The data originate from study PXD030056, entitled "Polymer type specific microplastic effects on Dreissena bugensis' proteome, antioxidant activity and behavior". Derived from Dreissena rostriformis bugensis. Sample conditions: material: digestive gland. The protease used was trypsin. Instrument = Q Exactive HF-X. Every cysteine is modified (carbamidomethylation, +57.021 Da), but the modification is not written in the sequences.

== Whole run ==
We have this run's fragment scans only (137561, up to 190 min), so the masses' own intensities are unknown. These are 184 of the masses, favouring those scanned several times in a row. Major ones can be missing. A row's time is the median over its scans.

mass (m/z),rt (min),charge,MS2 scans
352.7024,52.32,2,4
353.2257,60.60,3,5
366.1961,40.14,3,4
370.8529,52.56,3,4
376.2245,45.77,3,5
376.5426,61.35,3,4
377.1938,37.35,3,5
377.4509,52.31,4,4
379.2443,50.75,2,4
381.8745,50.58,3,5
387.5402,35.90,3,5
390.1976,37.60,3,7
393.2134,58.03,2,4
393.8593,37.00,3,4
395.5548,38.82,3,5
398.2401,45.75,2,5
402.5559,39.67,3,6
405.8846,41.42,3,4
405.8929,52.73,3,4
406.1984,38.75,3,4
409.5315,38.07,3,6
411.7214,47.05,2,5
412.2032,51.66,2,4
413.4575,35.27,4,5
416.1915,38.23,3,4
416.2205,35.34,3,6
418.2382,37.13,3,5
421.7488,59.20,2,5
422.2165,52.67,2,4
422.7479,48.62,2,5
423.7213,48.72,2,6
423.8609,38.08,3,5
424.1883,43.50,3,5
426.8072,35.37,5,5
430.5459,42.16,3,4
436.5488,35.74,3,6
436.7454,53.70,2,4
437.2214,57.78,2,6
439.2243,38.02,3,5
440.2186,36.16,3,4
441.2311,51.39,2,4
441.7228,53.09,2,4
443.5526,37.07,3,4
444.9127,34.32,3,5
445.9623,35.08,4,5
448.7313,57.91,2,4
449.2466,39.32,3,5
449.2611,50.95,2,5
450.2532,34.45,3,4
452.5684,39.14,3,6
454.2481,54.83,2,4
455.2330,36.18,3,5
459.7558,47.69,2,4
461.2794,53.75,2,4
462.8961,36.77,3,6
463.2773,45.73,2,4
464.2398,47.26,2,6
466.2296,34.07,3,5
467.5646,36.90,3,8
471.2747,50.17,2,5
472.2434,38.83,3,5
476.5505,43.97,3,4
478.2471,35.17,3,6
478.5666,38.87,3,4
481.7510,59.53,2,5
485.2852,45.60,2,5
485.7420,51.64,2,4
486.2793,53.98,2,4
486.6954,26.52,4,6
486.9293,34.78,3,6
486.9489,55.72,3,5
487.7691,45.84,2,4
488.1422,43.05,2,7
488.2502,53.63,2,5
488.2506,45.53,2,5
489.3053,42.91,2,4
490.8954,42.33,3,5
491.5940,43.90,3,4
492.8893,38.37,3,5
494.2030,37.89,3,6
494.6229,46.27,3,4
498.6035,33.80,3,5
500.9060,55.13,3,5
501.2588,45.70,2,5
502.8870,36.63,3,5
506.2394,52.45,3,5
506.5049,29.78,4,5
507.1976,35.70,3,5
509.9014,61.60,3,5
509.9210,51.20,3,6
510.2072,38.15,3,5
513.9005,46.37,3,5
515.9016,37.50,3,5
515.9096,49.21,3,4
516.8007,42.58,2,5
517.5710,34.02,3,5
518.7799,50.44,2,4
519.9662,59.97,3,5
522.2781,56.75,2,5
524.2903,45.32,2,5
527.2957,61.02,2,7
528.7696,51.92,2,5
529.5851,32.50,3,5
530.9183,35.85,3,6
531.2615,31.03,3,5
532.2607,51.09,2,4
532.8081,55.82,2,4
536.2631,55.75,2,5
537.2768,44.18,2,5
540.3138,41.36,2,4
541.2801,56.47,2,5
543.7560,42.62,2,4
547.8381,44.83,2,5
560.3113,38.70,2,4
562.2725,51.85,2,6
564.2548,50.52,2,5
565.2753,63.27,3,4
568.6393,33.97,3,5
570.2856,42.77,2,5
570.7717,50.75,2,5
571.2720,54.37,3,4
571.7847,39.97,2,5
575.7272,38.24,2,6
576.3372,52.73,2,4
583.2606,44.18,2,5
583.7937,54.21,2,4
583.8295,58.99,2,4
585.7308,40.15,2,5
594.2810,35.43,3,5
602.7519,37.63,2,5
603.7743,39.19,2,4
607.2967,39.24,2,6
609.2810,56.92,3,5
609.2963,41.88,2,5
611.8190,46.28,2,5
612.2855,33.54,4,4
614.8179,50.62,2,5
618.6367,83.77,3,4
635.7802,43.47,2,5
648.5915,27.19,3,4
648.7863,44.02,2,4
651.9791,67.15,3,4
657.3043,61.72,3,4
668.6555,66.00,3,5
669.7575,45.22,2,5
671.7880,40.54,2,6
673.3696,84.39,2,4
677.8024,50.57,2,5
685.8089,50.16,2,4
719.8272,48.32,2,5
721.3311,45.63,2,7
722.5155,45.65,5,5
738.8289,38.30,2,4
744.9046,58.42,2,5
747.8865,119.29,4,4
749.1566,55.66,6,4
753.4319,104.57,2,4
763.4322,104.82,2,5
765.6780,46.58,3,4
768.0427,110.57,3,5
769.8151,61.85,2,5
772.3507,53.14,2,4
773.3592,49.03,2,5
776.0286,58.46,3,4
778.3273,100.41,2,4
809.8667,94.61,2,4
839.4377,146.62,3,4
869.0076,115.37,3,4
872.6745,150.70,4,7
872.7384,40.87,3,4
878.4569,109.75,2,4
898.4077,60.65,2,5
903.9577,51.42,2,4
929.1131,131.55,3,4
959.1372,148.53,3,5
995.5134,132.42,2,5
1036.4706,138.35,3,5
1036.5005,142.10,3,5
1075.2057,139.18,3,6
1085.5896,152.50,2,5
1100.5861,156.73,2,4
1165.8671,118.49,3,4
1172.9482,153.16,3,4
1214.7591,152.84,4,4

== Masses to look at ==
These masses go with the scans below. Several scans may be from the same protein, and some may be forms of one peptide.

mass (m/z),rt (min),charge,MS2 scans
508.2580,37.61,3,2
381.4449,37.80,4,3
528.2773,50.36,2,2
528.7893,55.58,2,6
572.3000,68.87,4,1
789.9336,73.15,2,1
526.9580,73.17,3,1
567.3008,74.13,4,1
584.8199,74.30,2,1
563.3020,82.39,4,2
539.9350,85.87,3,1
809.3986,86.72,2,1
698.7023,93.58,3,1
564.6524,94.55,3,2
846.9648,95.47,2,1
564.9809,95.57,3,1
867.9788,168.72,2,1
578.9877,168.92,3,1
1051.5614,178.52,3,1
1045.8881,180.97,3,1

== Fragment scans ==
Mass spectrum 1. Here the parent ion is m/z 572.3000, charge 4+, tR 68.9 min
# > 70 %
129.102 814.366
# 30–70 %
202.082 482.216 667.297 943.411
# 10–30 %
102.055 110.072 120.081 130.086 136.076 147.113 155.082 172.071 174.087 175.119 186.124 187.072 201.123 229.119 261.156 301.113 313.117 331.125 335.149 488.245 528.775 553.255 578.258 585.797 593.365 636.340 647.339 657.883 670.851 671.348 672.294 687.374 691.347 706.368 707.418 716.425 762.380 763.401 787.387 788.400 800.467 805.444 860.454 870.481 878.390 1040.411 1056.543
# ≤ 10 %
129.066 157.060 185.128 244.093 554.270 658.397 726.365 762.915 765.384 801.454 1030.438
Potential peptides:
- KTTSCLALAAVNPEDRNALNK (fairly confident)
Protein: 60S ribosomal protein L7a (DPMN_156138, A0A9D4J7A4, Dreissena polymorpha)
Peak identities:
imm E 102.06
y1-H2O 129.10
y1-NH3 130.09
y1 147.11
y2 261.16
y9 2+ 528.78
b5 578.26
y10 2+ 585.80
y12 2+ 670.85
b6 691.35
y13 2+ 706.37
b7 762.38
y14 2+ 762.92
y9 1056.54

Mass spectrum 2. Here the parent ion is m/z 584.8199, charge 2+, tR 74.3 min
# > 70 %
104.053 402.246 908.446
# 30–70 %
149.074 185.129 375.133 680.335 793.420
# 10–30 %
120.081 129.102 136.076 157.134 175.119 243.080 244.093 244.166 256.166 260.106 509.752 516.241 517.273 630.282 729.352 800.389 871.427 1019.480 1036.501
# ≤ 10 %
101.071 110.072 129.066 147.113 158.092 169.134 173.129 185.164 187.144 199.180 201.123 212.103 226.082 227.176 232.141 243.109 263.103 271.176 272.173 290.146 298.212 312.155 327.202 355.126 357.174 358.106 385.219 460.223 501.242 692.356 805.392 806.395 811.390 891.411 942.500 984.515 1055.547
Potential peptides:
- LALAAVNPEDR (confident)
Protein: 60S ribosomal protein L7a (DPMN_156138, A0A9D4J7A4, Dreissena polymorpha)
Peak identities:
a2 157.13
y1-NH3 158.09
y1 175.12
b2 185.13
y2 290.15
b3 298.21
y4 516.24
y5 630.28
y6 729.35
y7 800.39
y8 871.43
y9 984.52
y10 1055.55

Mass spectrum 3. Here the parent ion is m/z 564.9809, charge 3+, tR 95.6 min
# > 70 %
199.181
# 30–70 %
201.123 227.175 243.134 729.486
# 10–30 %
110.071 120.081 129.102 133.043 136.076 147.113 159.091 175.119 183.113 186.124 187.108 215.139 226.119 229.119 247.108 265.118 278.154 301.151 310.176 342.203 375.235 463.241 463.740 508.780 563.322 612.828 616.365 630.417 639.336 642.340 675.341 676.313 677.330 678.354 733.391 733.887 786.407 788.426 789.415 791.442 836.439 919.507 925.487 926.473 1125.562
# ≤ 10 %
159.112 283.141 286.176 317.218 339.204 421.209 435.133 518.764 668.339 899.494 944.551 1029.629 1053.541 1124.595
Potential peptides:
- LILEVAQ[Deamidated]HLGENTVR (leaning)
- LILEVAQHLGENTVR isolated at M+1 (doubtful)
- LILEVAQHLGEN[Deamidated]TVR (doubtful)
Protein: ATP synthase subunit beta (DPMN_063231, A0A9D4HJY7, Dreissena polymorpha), if the peptide is right
Peak identities, taking the likeliest candidate:
imm H 110.07
y1 175.12
a2 199.18
b2 227.18
y5-NH3 2+ 301.15
internal-LEV 342.20
y3 375.24
y8 2+ 463.24
y8 2+ M+1 463.74
y9-H2O 2+ 518.76
y11 2+ 612.83
y12-H2O 2+ 668.34
y6 675.34
y12 2+ 677.33
y13 2+ 733.89
y7 788.43
y8 925.49
y10 1125.56

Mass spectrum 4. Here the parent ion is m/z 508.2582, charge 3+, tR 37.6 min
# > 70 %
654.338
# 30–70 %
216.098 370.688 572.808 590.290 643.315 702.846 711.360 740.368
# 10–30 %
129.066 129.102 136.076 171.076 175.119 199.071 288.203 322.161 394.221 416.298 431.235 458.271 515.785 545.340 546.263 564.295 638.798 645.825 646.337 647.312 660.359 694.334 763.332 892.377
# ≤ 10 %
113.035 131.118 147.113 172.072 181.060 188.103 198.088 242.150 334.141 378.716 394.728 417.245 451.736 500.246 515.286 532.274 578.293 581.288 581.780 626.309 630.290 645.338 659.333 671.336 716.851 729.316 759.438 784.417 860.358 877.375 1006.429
Potential peptides:
- TNYNDRVDEIRK (confident)
Protein: 60S ribosomal protein L7a (DPMN_156138, A0A9D4J7A4, Dreissena polymorpha)
Peak identities:
y1-H2O 129.10
imm Y 136.08
y1 147.11
a2 188.10
b2-H2O 198.09
b2-NH3 199.07
b2 216.10
y3 416.30
y7 2+ 458.27
internal-RVDE 500.25
y8 2+ 515.79
y4 545.34
y9-NH3 2+ 564.30
y9 2+ 572.81
y10-H2O 2+ 645.34
y10-NH3 2+ 645.83
y10 2+ 654.34
y11-NH3 2+ 702.85
y11 2+ 711.36
y6 759.44

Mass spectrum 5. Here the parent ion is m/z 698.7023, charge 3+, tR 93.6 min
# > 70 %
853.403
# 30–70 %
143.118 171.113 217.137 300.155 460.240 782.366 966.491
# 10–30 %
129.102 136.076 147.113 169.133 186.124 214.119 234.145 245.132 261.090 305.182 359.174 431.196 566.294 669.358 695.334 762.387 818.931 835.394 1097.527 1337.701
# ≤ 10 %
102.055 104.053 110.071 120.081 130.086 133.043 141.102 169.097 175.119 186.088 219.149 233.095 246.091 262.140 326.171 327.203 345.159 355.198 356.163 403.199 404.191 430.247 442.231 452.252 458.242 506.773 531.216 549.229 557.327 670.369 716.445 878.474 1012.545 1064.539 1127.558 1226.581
Potential peptides:
- IMNVIGEPIDERGPIPTDK (confident)
Protein: ATP synthase subunit beta (DPMN_063231, A0A9D4HJY7, Dreissena polymorpha)
Peak identities:
imm E 102.06
imm M 104.05
y1-H2O 129.10
y1-NH3 130.09
y1 147.11
a2 217.14
b2 245.13
y2 262.14
internal-IGE 300.16
internal-PID 326.17
internal-NVI 327.20
internal-MNV 345.16
y7-H2O 2+ 355.20
b3 359.17
a4 430.25
y4-H2O 442.23
b4 458.24
y4 460.24
y9 2+ 506.77
y12 2+ 669.36
y6 670.37
y14 2+ 762.39
y15 2+ 818.93
y9 1012.55
b10-H2O 1064.54
y10 1127.56
y12 1337.70

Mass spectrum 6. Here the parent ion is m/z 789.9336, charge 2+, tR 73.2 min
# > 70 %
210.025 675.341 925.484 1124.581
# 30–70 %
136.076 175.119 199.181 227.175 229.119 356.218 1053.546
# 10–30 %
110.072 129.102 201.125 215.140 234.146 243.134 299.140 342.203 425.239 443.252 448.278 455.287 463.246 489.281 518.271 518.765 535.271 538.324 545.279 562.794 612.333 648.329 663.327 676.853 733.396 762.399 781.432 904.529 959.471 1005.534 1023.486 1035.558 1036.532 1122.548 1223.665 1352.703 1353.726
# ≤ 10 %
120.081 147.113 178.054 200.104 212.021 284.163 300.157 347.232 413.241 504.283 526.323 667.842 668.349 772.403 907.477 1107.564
Potential peptides:
- ILEVAQHLGENTVR (confident)
Protein: ATP synthase subunit beta (DPMN_063231, A0A9D4HJY7, Dreissena polymorpha)
Peak identities:
imm H 110.07
y1 175.12
a2 199.18
internal-AQ 200.10
internal-TV 201.13
internal-LE-CO 215.14
b2 227.18
internal-EV 229.12
internal-LE 243.13
internal-EVA 300.16
internal-LEV 342.20
b3 356.22
internal-LEVA 413.24
b4 455.29
y8 2+ 463.25
y4 489.28
y9-H2O 2+ 518.27
y9-NH3 2+ 518.77
b5 526.32
y10 2+ 562.79
y11 2+ 612.33
y12-H2O 2+ 667.84
y12-H2O 2+ M+1 668.35
y6 675.34
y12 2+ 676.85
y13 2+ 733.40
parent-NH3 2+ 781.43
b8 904.53
y8-H2O 907.48
y8 925.48
y9-NH3 1036.53
y9 1053.55
y10-NH3 1107.56
y10 1124.58
y11 1223.67
y12 1352.70

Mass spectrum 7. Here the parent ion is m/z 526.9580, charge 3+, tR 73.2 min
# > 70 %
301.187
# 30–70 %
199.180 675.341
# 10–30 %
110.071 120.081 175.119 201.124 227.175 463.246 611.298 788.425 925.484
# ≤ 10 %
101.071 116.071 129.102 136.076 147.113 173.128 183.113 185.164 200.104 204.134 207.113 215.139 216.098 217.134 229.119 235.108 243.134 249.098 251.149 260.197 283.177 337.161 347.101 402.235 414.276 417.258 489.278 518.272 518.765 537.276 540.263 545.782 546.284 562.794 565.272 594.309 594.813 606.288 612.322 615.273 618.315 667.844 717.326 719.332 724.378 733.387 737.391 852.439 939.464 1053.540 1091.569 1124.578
The same neutral mass as scan 6, at another charge and at about the same time. Recurring here: that scan's y6, y8, y8 2+, y9, y10, y10 2+, y11 2+ and y13 2+.
Potential peptides:
- ILEVAQHLGENTVR (confident)
Protein: ATP synthase subunit beta (DPMN_063231, A0A9D4HJY7, Dreissena polymorpha)
Peak identities:
imm Q 101.07
imm H 110.07
internal-TV-CO 173.13
y1 175.12
internal-TV-H2O 183.11
a2 199.18
internal-AQ 200.10
internal-TV 201.12
internal-LE-CO 215.14
internal-NT 216.10
b2 227.18
internal-EV 229.12
internal-LE 243.13
internal-HL 251.15
internal-AQH 337.16
y8 2+ 463.25
y4 489.28
y9-H2O 2+ 518.27
y9-NH3 2+ 518.77
y10 2+ 562.79
b11-NH3 2+ 594.31
y11 2+ 612.32
y5 618.32
y12-H2O 2+ 667.84
y6 675.34
y13 2+ 733.39
y7 788.43
y8 925.48
y9 1053.54
y10 1124.58

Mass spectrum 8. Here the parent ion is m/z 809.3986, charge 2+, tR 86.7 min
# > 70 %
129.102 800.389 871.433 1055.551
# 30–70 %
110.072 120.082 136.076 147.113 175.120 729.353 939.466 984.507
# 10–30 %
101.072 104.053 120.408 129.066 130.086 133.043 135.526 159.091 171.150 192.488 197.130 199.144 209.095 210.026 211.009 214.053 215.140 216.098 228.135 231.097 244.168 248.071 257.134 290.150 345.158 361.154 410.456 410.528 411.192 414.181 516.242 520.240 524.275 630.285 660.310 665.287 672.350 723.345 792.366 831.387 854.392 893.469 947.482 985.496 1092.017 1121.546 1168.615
Against scan 2, this peptide measures about 449.16 Da heavier. Shared peaks include scan 2's y2, y4, y5, y6, y7, y8, y9 and y10.
Potential peptides:
- TTSCLALAAVNPEDR (confident)
Protein: 60S ribosomal protein L7a (DPMN_156138, A0A9D4J7A4, Dreissena polymorpha)
Peak identities:
imm C(cam) 133.04
y1 175.12
y2 290.15
internal-CLA 345.16
internal-SCL 361.15
y4 516.24
y5 630.29
y6 729.35
y7 800.39
y8-NH3 854.39
y8 871.43
y9 984.51
y10 1055.55
y11 1168.62

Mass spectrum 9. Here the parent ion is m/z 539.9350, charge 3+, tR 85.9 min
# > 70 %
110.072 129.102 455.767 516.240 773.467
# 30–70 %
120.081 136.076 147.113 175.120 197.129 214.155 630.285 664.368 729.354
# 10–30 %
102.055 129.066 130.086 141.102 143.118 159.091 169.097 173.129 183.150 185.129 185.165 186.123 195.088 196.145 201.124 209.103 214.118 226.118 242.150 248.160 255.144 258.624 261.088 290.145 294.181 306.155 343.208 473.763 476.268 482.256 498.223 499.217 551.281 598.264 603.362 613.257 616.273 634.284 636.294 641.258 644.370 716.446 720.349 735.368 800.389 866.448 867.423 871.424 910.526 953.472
Same neutral mass as scan 8, at another charge. The peaks in common include that scan's y1, y2, y4, y5, y6, y7 and y8.
Potential peptides:
- TTSCLALAAVNPEDR (confident)
Protein: 60S ribosomal protein L7a (DPMN_156138, A0A9D4J7A4, Dreissena polymorpha)
Peak identities:
imm E 102.06
y1 175.12
internal-AAV 242.15
y4 2+ 258.62
y2 290.15
y4-H2O 498.22
y4-NH3 499.22
y4 516.24
y5-NH3 613.26
b6-H2O 616.27
y5 630.29
b6 634.28
y6 729.35
y7 800.39
y8 871.42

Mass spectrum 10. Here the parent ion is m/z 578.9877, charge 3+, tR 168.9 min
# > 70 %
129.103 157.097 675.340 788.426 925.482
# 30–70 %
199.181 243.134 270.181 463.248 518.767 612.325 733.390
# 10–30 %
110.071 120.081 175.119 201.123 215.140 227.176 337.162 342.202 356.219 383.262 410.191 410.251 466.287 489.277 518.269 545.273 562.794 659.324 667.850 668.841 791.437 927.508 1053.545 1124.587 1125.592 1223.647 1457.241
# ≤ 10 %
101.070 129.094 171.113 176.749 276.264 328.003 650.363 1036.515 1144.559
Against scan 6, this peptide measures about 156.09 Da heavier. The peaks in common include that scan's y8, y8 2+, y9, y10, y10 2+, y11, y11 2+ and y13 2+. Moved by the same mass: that scan's b2 to 383.26 (b3 here).
Potential peptides:
- [Carbamyl]-LILEVAQHLGENTVR (leaning)
Protein: ATP synthase subunit beta (DPMN_063231, A0A9D4HJY7, Dreissena polymorpha), if the peptide is right
Peak identities:
imm Q 101.07
imm H 110.07
a1 129.10
b1 157.10
internal-VA 171.11
y1 175.12
internal-IL-CO 199.18
internal-TV 201.12
internal-LE-CO 215.14
internal-IL 227.18
internal-LE 243.13
b2 270.18
internal-AQH 337.16
internal-LEV 342.20
internal-ILE 356.22
b3 383.26
y8 2+ 463.25
y4 489.28
y9-H2O 2+ 518.27
y9-NH3 2+ 518.77
y10 2+ 562.79
y11 2+ 612.33
y12-H2O 2+ 667.85
y6 675.34
y13 2+ 733.39
y7 788.43
y8 925.48
y9-NH3 1036.52
y9 1053.55
y10 1124.59
y10 M+1 1125.59
y11 1223.65

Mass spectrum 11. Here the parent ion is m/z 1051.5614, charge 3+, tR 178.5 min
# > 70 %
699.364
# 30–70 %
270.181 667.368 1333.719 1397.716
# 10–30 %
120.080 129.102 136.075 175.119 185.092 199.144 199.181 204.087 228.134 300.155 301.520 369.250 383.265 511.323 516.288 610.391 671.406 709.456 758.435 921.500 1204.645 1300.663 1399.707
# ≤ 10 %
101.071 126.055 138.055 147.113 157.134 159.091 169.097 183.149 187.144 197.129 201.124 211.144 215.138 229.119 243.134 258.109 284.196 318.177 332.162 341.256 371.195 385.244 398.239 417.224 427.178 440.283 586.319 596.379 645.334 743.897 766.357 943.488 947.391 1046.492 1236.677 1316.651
Potential peptides:
- VVAVIGAVVDVQFDDNLPPM[Oxidation]LNALEVQNR isolated at M+1 (leaning)
- VVAVIGAVVDVQFDDNLPP[Oxidation]MLNALEVQNR isolated at M+1 (doubtful)
The peaks do not settle the modification site.
Protein: ATP synthase subunit beta (DPMN_063231, A0A9D4HJY7, Dreissena polymorpha)
Peak identities, taking the likeliest candidate:
imm Q 101.07
imm F 120.08
y1 175.12
b2 199.14
internal-GAV 228.13
b3 270.18
internal-AVI 284.20
a4 341.26
b4 369.25
y6-NH3 2+ 371.20
internal-VAVI 383.27
y3 417.22
y4 516.29
b7 610.39
y5 645.33
y12-CH4SO 2+ 667.37
y12 2+ 699.36
b8 709.46
y8 943.49
y11 1300.66
y12-CH4SO 1333.72
y12 1397.72

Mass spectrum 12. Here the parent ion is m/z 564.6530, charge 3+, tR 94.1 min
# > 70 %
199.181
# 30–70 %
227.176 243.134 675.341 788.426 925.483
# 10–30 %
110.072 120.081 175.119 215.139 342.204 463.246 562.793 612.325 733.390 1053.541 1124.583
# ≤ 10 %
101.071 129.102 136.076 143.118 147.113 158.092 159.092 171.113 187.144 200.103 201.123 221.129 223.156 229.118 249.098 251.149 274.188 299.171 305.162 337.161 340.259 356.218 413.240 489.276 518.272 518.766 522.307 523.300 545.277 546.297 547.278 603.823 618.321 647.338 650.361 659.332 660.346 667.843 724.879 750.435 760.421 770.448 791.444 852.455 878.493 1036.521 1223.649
Against scan 6, this peptide measures about 113.08 Da heavier. The peaks in common include scan 6's y8, y8 2+, y9, y10, y10 2+, y11, y11 2+ and y13 2+.
Potential peptides:
- LILEVAQHLGENTVR (confident)
Protein: ATP synthase subunit beta (DPMN_063231, A0A9D4HJY7, Dreissena polymorpha)
Peak identities:
imm Q 101.07
imm H 110.07
internal-VA-CO 143.12
y1-NH3 158.09
internal-VA 171.11
y1 175.12
a2 199.18
internal-AQ 200.10
internal-TV 201.12
internal-LE-CO 215.14
internal-HL-CO 223.16
b2 227.18
internal-EV 229.12
internal-LE 243.13
internal-HL 251.15
y2 274.19
internal-VAQ 299.17
internal-AQH 337.16
b3 340.26
internal-LEV 342.20
internal-ILE 356.22
internal-LEVA 413.24
y8 2+ 463.25
y4 489.28
y9-H2O 2+ 518.27
y9-NH3 2+ 518.77
y10 2+ 562.79
y11 2+ 612.33
y5 618.32
b12-H2O 2+ 650.36
y12-H2O 2+ 667.84
y6 675.34
y13-NH3 2+ 724.88
y13 2+ 733.39
b7-NH3 750.44
y7 788.43
y8 925.48
y9-NH3 1036.52
y9 1053.54
y10 1124.58
y11 1223.65

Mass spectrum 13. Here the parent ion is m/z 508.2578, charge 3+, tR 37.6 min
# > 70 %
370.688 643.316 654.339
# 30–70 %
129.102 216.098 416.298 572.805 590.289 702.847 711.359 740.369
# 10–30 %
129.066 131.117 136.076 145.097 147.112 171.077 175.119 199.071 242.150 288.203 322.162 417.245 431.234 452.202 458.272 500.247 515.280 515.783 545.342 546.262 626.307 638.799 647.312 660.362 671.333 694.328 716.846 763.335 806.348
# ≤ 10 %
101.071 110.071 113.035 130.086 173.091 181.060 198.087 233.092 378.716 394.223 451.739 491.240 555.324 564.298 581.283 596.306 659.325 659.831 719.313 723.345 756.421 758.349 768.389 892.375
Same precursor as scan 4 and at about the same time. Recurring here: scan 4's y1, y3, y4, y7 2+, y8 2+, y9 2+, y10 2+ and y11 2+.
Potential peptides:
- TNYNDRVDEIRK (confident)
Protein: 60S ribosomal protein L7a (DPMN_156138, A0A9D4J7A4, Dreissena polymorpha)
Peak identities:
y1-H2O 129.10
y1-NH3 130.09
imm Y 136.08
y1 147.11
b2-H2O 198.09
b2-NH3 199.07
b2 216.10
y3 416.30
y7 2+ 458.27
internal-RVDE 500.25
y8 2+ 515.78
y4 545.34
y9-NH3 2+ 564.30
y9 2+ 572.81
y10 2+ 654.34
y5 660.36
y11-NH3 2+ 702.85
y11 2+ 711.36

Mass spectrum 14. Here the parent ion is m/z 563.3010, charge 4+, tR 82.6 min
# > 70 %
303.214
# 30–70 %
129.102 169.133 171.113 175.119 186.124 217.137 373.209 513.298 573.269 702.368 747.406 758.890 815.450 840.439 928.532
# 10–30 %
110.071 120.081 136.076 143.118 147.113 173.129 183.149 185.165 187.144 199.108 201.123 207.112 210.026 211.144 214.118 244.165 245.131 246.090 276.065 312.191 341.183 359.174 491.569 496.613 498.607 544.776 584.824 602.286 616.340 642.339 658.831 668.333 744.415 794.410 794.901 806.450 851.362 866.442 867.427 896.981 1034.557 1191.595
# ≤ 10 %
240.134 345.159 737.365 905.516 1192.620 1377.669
Compared with scan 5, the neutral mass is about 156.09 Da heavier. The peaks in common include scan 5's b2 and b3. Shifted by that mass, divided by the ion's charge: scan 5's y4 to 616.34 (y5 here), y9 2+ to 584.82 (y10 2+ here), y12 2+ to 747.41 (y13 2+ here), y14 2+ to 840.44 (y15 2+ here), y15 2+ to 896.98 (y16 2+ here).
Potential peptides:
- IMNVIGEPIDERGPIPTDKR (confident)
Protein: ATP synthase subunit beta (DPMN_063231, A0A9D4HJY7, Dreissena polymorpha)
Peak identities:
y1 175.12
a2 217.14
b2 245.13
y2 303.21
internal-MNV 345.16
b3 359.17
y13 3+ 498.61
y10 2+ 584.82
y5 616.34
y11 2+ 642.34
internal-PIDERG 668.33
y13 2+ 747.41
y15 2+ 840.44
y16 2+ 896.98
Another precursor seems to contribute: TPLLESLPEK [z=2] - y1 147.11, b2 199.11, b3 312.19, y3 373.21, y6 702.37, y7 815.45, y8 928.53

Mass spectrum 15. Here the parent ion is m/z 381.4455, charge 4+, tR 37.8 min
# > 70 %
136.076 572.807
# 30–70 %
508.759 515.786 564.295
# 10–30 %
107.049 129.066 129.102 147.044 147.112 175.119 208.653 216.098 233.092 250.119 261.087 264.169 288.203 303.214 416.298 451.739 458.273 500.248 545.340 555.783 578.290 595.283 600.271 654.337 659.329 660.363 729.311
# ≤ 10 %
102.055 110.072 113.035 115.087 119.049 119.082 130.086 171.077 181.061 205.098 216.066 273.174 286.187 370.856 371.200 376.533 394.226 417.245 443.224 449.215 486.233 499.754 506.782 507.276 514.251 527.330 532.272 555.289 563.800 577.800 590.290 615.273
The same neutral mass as scan 4, at another charge and at about the same time. Recurring here: scan 4's b2, y1, y3, y4, y7 2+, y8 2+, y9 2+ and y10 2+.
Potential peptides:
- TNYNDRVDEIRK (confident)
Protein: 60S ribosomal protein L7a (DPMN_156138, A0A9D4J7A4, Dreissena polymorpha)
Peak identities:
imm E 102.06
y1-H2O 129.10
y1-NH3 130.09
imm Y 136.08
y1 147.11
y3 2+ 208.65
b2 216.10
y4-H2O 2+ 264.17
y4 2+ 273.17
y2-NH3 286.19
y2 303.21
y3 416.30
y7 2+ 458.27
internal-DRVD 486.23
internal-RVDE 500.25
y8-H2O 2+ 506.78
y8-NH3 2+ 507.28
y8 2+ 515.79
y4-H2O 527.33
y4 545.34
y9-H2O 2+ 563.80
y9-NH3 2+ 564.30
y9 2+ 572.81
y10 2+ 654.34
y5 660.36

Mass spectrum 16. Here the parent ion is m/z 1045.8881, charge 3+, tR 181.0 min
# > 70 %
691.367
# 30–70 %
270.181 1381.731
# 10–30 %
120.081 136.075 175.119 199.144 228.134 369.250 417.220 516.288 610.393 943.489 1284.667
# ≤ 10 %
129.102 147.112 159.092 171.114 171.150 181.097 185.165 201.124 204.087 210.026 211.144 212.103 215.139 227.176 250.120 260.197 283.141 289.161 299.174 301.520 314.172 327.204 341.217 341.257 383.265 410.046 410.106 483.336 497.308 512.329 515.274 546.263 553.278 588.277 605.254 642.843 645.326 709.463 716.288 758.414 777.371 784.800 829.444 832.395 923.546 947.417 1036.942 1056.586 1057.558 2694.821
Potential peptides:
- VVAVIGAVVDVQFDDNLPPMLNALEVQNR (confident)
Protein: ATP synthase subunit beta (DPMN_063231, A0A9D4HJY7, Dreissena polymorpha)
Peak identities:
imm F 120.08
internal-VA 171.11
a2 171.15
y1 175.12
b2 199.14
internal-LP 211.14
internal-VQ 228.13
b3 270.18
y2 289.16
internal-LNA 299.17
internal-VVD 314.17
internal-GAVV 327.20
internal-AVIG 341.22
a4 341.26
b4 369.25
internal-VAVI 383.27
y3 417.22
y4 516.29
internal-PPMLN 553.28
b7 610.39
y11 2+ 642.84
y5 645.33
y12 2+ 691.37
b8 709.46
y6 758.41
y7 829.44
b10 923.55
y8 943.49
y9 1056.59
y11 1284.67
y12 1381.73

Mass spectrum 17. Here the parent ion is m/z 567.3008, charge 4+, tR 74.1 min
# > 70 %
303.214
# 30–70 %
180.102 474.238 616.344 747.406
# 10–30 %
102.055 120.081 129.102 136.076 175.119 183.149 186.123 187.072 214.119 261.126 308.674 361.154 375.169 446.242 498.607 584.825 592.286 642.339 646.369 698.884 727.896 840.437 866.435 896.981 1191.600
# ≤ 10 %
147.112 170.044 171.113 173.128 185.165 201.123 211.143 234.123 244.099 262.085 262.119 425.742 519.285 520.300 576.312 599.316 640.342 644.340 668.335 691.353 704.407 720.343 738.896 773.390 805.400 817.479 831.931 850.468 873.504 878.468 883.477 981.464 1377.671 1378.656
Against scan 14, this peptide measures about 16.00 Da heavier. The peaks in common include scan 14's y2, y5, y10 2+, y11 2+, y13 2+, y13 3+, y15 2+ and y16 2+. Moved by the same mass: scan 14's b2 to 261.13, b3 to 375.17.
Potential peptides:
- IM[Oxidation]NVIGEPIDERGPIPTDKR (confident)
Protein: ATP synthase subunit beta (DPMN_063231, A0A9D4HJY7, Dreissena polymorpha)
Peak identities:
imm E 102.06
internal-IG 171.11
y1 175.12
internal-PI-CO 183.15
internal-NV-CO 186.12
internal-GE 187.07
internal-PI 211.14
internal-NV 214.12
b2 261.13
internal-M[Oxidation]N 262.09
y2 303.21
y5 2+ 308.67
internal-M[Oxidation]NV 361.15
b3 375.17
a4 446.24
b4 474.24
y13 3+ 498.61
y4 519.29
y9 2+ 520.30
y10-NH3 2+ 576.31
y10 2+ 584.83
y5-NH3 599.32
y5 616.34
y11 2+ 642.34
b6 644.34
internal-PIDERG 668.34
y12 2+ 698.88
y13-NH3 2+ 738.90
y13 2+ 747.41
b7 773.39
y15-NH3 2+ 831.93
y15 2+ 840.44
y16 2+ 896.98

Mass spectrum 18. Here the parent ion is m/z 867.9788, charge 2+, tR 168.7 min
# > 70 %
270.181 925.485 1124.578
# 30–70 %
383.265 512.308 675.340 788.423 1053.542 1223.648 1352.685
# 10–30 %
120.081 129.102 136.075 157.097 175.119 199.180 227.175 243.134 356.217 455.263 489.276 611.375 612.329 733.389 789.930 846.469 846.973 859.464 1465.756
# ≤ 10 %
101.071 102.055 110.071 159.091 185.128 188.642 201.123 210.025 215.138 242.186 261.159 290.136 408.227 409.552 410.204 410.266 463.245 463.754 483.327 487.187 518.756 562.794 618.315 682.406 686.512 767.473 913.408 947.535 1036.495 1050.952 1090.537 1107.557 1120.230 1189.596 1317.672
Against scan 12, this peptide measures about 43.01 Da heavier. Recurring here: that scan's y8, y8 2+, y9, y10, y10 2+, y11, y11 2+ and y13 2+. Moved by the same mass: scan 12's b2 to 270.18, b3 to 383.27.
Potential peptides:
- [Carbamyl]-LILEVAQHLGENTVR (fairly confident)
Protein: ATP synthase subunit beta (DPMN_063231, A0A9D4HJY7, Dreissena polymorpha)
Peak identities:
imm Q 101.07
imm E 102.06
imm H 110.07
a1 129.10
b1 157.10
y1 175.12
internal-IL-CO 199.18
internal-TV 201.12
internal-LE-CO 215.14
internal-IL 227.18
a2 242.19
internal-LE 243.13
b2 270.18
internal-ILE 356.22
b3 383.27
y8 2+ 463.25
y4 489.28
b4 512.31
y9-NH3 2+ 518.76
y10 2+ 562.79
b5 611.38
y11 2+ 612.33
y5 618.32
y6 675.34
b6 682.41
y13 2+ 733.39
y7 788.42
y14 2+ 789.93
parent-NH3 2+ 859.46
y8 925.49
b8 947.54
y9 1053.54
y10-NH3 1107.56
y10 1124.58
y11 1223.65
y12 1352.69
y13 1465.76

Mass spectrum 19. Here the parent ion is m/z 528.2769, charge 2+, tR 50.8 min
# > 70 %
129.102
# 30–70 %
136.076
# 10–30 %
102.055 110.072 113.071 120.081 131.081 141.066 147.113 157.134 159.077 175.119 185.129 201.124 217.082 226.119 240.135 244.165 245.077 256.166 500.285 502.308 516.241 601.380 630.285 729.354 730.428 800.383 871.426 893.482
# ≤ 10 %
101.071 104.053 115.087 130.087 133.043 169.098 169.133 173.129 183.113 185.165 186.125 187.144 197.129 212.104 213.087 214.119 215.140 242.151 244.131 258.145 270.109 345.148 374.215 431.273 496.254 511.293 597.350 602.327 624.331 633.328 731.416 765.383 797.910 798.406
Against scan 2, the neutral mass is about 113.09 Da lighter. Shared peaks include that scan's y1, y4, y5, y6, y7 and y8. Moved by the same mass: scan 2's b3 to 185.13 (b2 here).
Potential peptides:
- ALAAVNPEDR (confident)
Protein: 60S ribosomal protein L7a (DPMN_156138, A0A9D4J7A4, Dreissena polymorpha)
Peak identities:
imm E 102.06
a2 157.13
y1 175.12
b2 185.13
internal-AAV 242.15
b3 256.17
y4 516.24
y5 630.29
y6 729.35
y7 800.38
y8 871.43

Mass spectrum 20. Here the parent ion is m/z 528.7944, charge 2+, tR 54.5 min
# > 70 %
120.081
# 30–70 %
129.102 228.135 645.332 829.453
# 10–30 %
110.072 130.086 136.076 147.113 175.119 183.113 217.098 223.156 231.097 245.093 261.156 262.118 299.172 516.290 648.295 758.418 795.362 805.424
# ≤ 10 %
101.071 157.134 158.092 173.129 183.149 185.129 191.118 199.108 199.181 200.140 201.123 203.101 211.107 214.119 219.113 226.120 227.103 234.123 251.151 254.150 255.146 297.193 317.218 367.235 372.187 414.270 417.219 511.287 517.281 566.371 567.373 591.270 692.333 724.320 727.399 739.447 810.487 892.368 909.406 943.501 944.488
Against scan 16, this peptide measures about 2079.07 Da lighter. Shared peaks include scan 16's y1, y3, y4, y5, y6, y7 and y8.
Potential peptides:
- LNALEVQNR (confident)
Protein: ATP synthase subunit beta (DPMN_063231, A0A9D4HJY7, Dreissena polymorpha)
Peak identities:
imm Q 101.07
y1-NH3 158.09
y1 175.12
a2 200.14
b2-NH3 211.11
b2 228.14
b3 299.17
y3 417.22
y4 516.29
y5 645.33
y6 758.42
y7 829.45
y8 943.50

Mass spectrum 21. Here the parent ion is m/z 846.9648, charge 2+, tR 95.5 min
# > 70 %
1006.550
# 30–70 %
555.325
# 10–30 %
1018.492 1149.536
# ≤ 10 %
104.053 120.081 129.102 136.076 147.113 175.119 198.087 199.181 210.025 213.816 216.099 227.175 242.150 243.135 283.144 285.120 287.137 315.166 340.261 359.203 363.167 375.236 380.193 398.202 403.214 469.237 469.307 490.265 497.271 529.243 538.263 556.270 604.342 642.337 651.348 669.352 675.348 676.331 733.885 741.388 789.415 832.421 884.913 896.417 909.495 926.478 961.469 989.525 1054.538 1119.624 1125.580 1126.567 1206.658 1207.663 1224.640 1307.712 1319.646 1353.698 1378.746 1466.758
Relative to scan 12, the neutral mass is about 0.98 Da heavier. The peaks in common include that scan's b2, b3 and y1. Shifted by that mass: that scan's y4 to 490.27, y6 to 676.33, y7 to 789.42, y8 to 926.48, y9 to 1054.54.
Potential peptides:
- LILEVAQHLGEN[Deamidated]TVR (confident)
Protein: ATP synthase subunit beta (DPMN_063231, A0A9D4HJY7, Dreissena polymorpha)
Peak identities:
y1 175.12
a2 199.18
b2 227.18
b3 340.26
y3 375.24
b4 469.31
y4 490.27
b12-NH3 2+ 651.35
y6 676.33
y13 2+ 733.89
y7 789.42
y8 926.48
y9 1054.54
y10 1125.58
y11 1224.64
y12 1353.70
y13 1466.76

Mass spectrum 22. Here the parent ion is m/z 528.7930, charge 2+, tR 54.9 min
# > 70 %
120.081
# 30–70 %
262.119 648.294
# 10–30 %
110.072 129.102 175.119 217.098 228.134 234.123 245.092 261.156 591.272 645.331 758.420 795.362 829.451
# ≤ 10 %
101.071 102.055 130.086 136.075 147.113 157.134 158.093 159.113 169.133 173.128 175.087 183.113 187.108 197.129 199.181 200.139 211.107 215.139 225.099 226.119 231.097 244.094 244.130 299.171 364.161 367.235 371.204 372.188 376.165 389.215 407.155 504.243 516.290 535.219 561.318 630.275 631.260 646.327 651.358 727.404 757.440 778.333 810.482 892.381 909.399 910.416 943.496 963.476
The same precursor as scan 20 and at about the same time. Shared peaks include scan 20's b2, b3, y1, y4, y5, y6, y7 and y8.
Potential peptides:
- LNALEVQNR (confident)
Protein: ATP synthase subunit beta (DPMN_063231, A0A9D4HJY7, Dreissena polymorpha)
Peak identities:
imm Q 101.07
imm E 102.06
y1-NH3 158.09
y1 175.12
a2 200.14
b2-NH3 211.11
b2 228.13
b3 299.17
y4 516.29
y5 645.33
y6 758.42
y7 829.45
y8 943.50

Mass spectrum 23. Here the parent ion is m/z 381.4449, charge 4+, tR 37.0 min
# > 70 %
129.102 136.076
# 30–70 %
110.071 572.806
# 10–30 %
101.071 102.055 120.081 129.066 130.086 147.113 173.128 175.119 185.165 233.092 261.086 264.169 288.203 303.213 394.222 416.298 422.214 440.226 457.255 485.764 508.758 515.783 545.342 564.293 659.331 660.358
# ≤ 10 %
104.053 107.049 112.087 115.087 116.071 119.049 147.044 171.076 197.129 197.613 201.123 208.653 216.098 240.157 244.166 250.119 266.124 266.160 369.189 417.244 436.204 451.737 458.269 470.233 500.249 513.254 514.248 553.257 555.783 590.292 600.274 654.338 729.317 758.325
The same neutral mass as scan 13, in a different charge state. Recurring here: scan 13's b2, y1, y3, y4, y7 2+, y8 2+, y9 2+ and y10 2+.
Potential peptides:
- TNYNDRVDEIRK (confident)
Protein: 60S ribosomal protein L7a (DPMN_156138, A0A9D4J7A4, Dreissena polymorpha)
Peak identities:
imm E 102.06
imm R-NH3 112.09
y1-H2O 129.10
y1-NH3 130.09
imm Y 136.08
y1 147.11
y3 2+ 208.65
b2 216.10
y4-H2O 2+ 264.17
y2 303.21
y3 416.30
y7 2+ 458.27
internal-RVDE 500.25
y8 2+ 515.78
y4 545.34
y9-NH3 2+ 564.29
y9 2+ 572.81
y10 2+ 654.34

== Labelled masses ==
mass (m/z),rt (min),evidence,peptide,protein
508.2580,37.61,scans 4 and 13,TNYNDRVDEIRK,60S ribosomal protein L7a (A0A9D4J7A4)
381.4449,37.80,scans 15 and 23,TNYNDRVDEIRK,60S ribosomal protein L7a (A0A9D4J7A4)
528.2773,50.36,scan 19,ALAAVNPEDR,60S ribosomal protein L7a (A0A9D4J7A4)
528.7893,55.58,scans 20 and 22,LNALEVQNR,ATP synthase subunit beta (A0A9D4HJY7)
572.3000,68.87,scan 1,KTTSCLALAAVNPEDRNALNK,60S ribosomal protein L7a (A0A9D4J7A4)
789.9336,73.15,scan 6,ILEVAQHLGENTVR,ATP synthase subunit beta (A0A9D4HJY7)
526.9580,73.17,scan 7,ILEVAQHLGENTVR,ATP synthase subunit beta (A0A9D4HJY7)
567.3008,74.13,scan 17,IM[Oxidation]NVIGEPIDERGPIPTDKR,ATP synthase subunit beta (A0A9D4HJY7)
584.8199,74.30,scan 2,LALAAVNPEDR,60S ribosomal protein L7a (A0A9D4J7A4)
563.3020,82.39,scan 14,IMNVIGEPIDERGPIPTDKR,ATP synthase subunit beta (A0A9D4HJY7)
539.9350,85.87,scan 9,TTSCLALAAVNPEDR,60S ribosomal protein L7a (A0A9D4J7A4)
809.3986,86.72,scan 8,TTSCLALAAVNPEDR,60S ribosomal protein L7a (A0A9D4J7A4)
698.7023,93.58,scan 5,IMNVIGEPIDERGPIPTDK,ATP synthase subunit beta (A0A9D4HJY7)
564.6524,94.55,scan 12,LILEVAQHLGENTVR,ATP synthase subunit beta (A0A9D4HJY7)
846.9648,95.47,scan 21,LILEVAQHLGEN[Deamidated]TVR,ATP synthase subunit beta (A0A9D4HJY7)
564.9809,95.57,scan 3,LILEVAQ[Deamidated]HLGENTVR (uncertain),"ATP synthase subunit beta (A0A9D4HJY7), if the peptide is right"
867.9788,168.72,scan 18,[Carbamyl]-LILEVAQHLGENTVR,ATP synthase subunit beta (A0A9D4HJY7)
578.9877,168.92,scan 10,[Carbamyl]-LILEVAQHLGENTVR (uncertain),"ATP synthase subunit beta (A0A9D4HJY7), if the peptide is right"
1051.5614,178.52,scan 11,VVAVIGAVVDVQFDDNLPPM[Oxidation]LNALEVQNR isolated at M+1 (site uncertain),ATP synthase subunit beta (A0A9D4HJY7)
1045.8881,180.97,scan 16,VVAVIGAVVDVQFDDNLPPMLNALEVQNR,ATP synthase subunit beta (A0A9D4HJY7)

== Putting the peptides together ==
- Scans 1, 2, 4, 8, 9, 13, 15, 19 and 23: 5 peptides of 60S ribosomal protein L7a (DPMN_156138, A0A9D4J7A4, Dreissena polymorpha). These scans cover residues 197-217 and 224-235 of its 266 residues.
- Scans 5, 6, 7, 11, 12, 14, 16, 17, 18, 20, 21 and 22: 6 peptides of ATP synthase subunit beta (DPMN_063231, A0A9D4HJY7, Dreissena polymorpha). These scans cover residues 58-86, 90-104 and 139-158 of its 523 residues. Scans 3 and 10 may belong here too.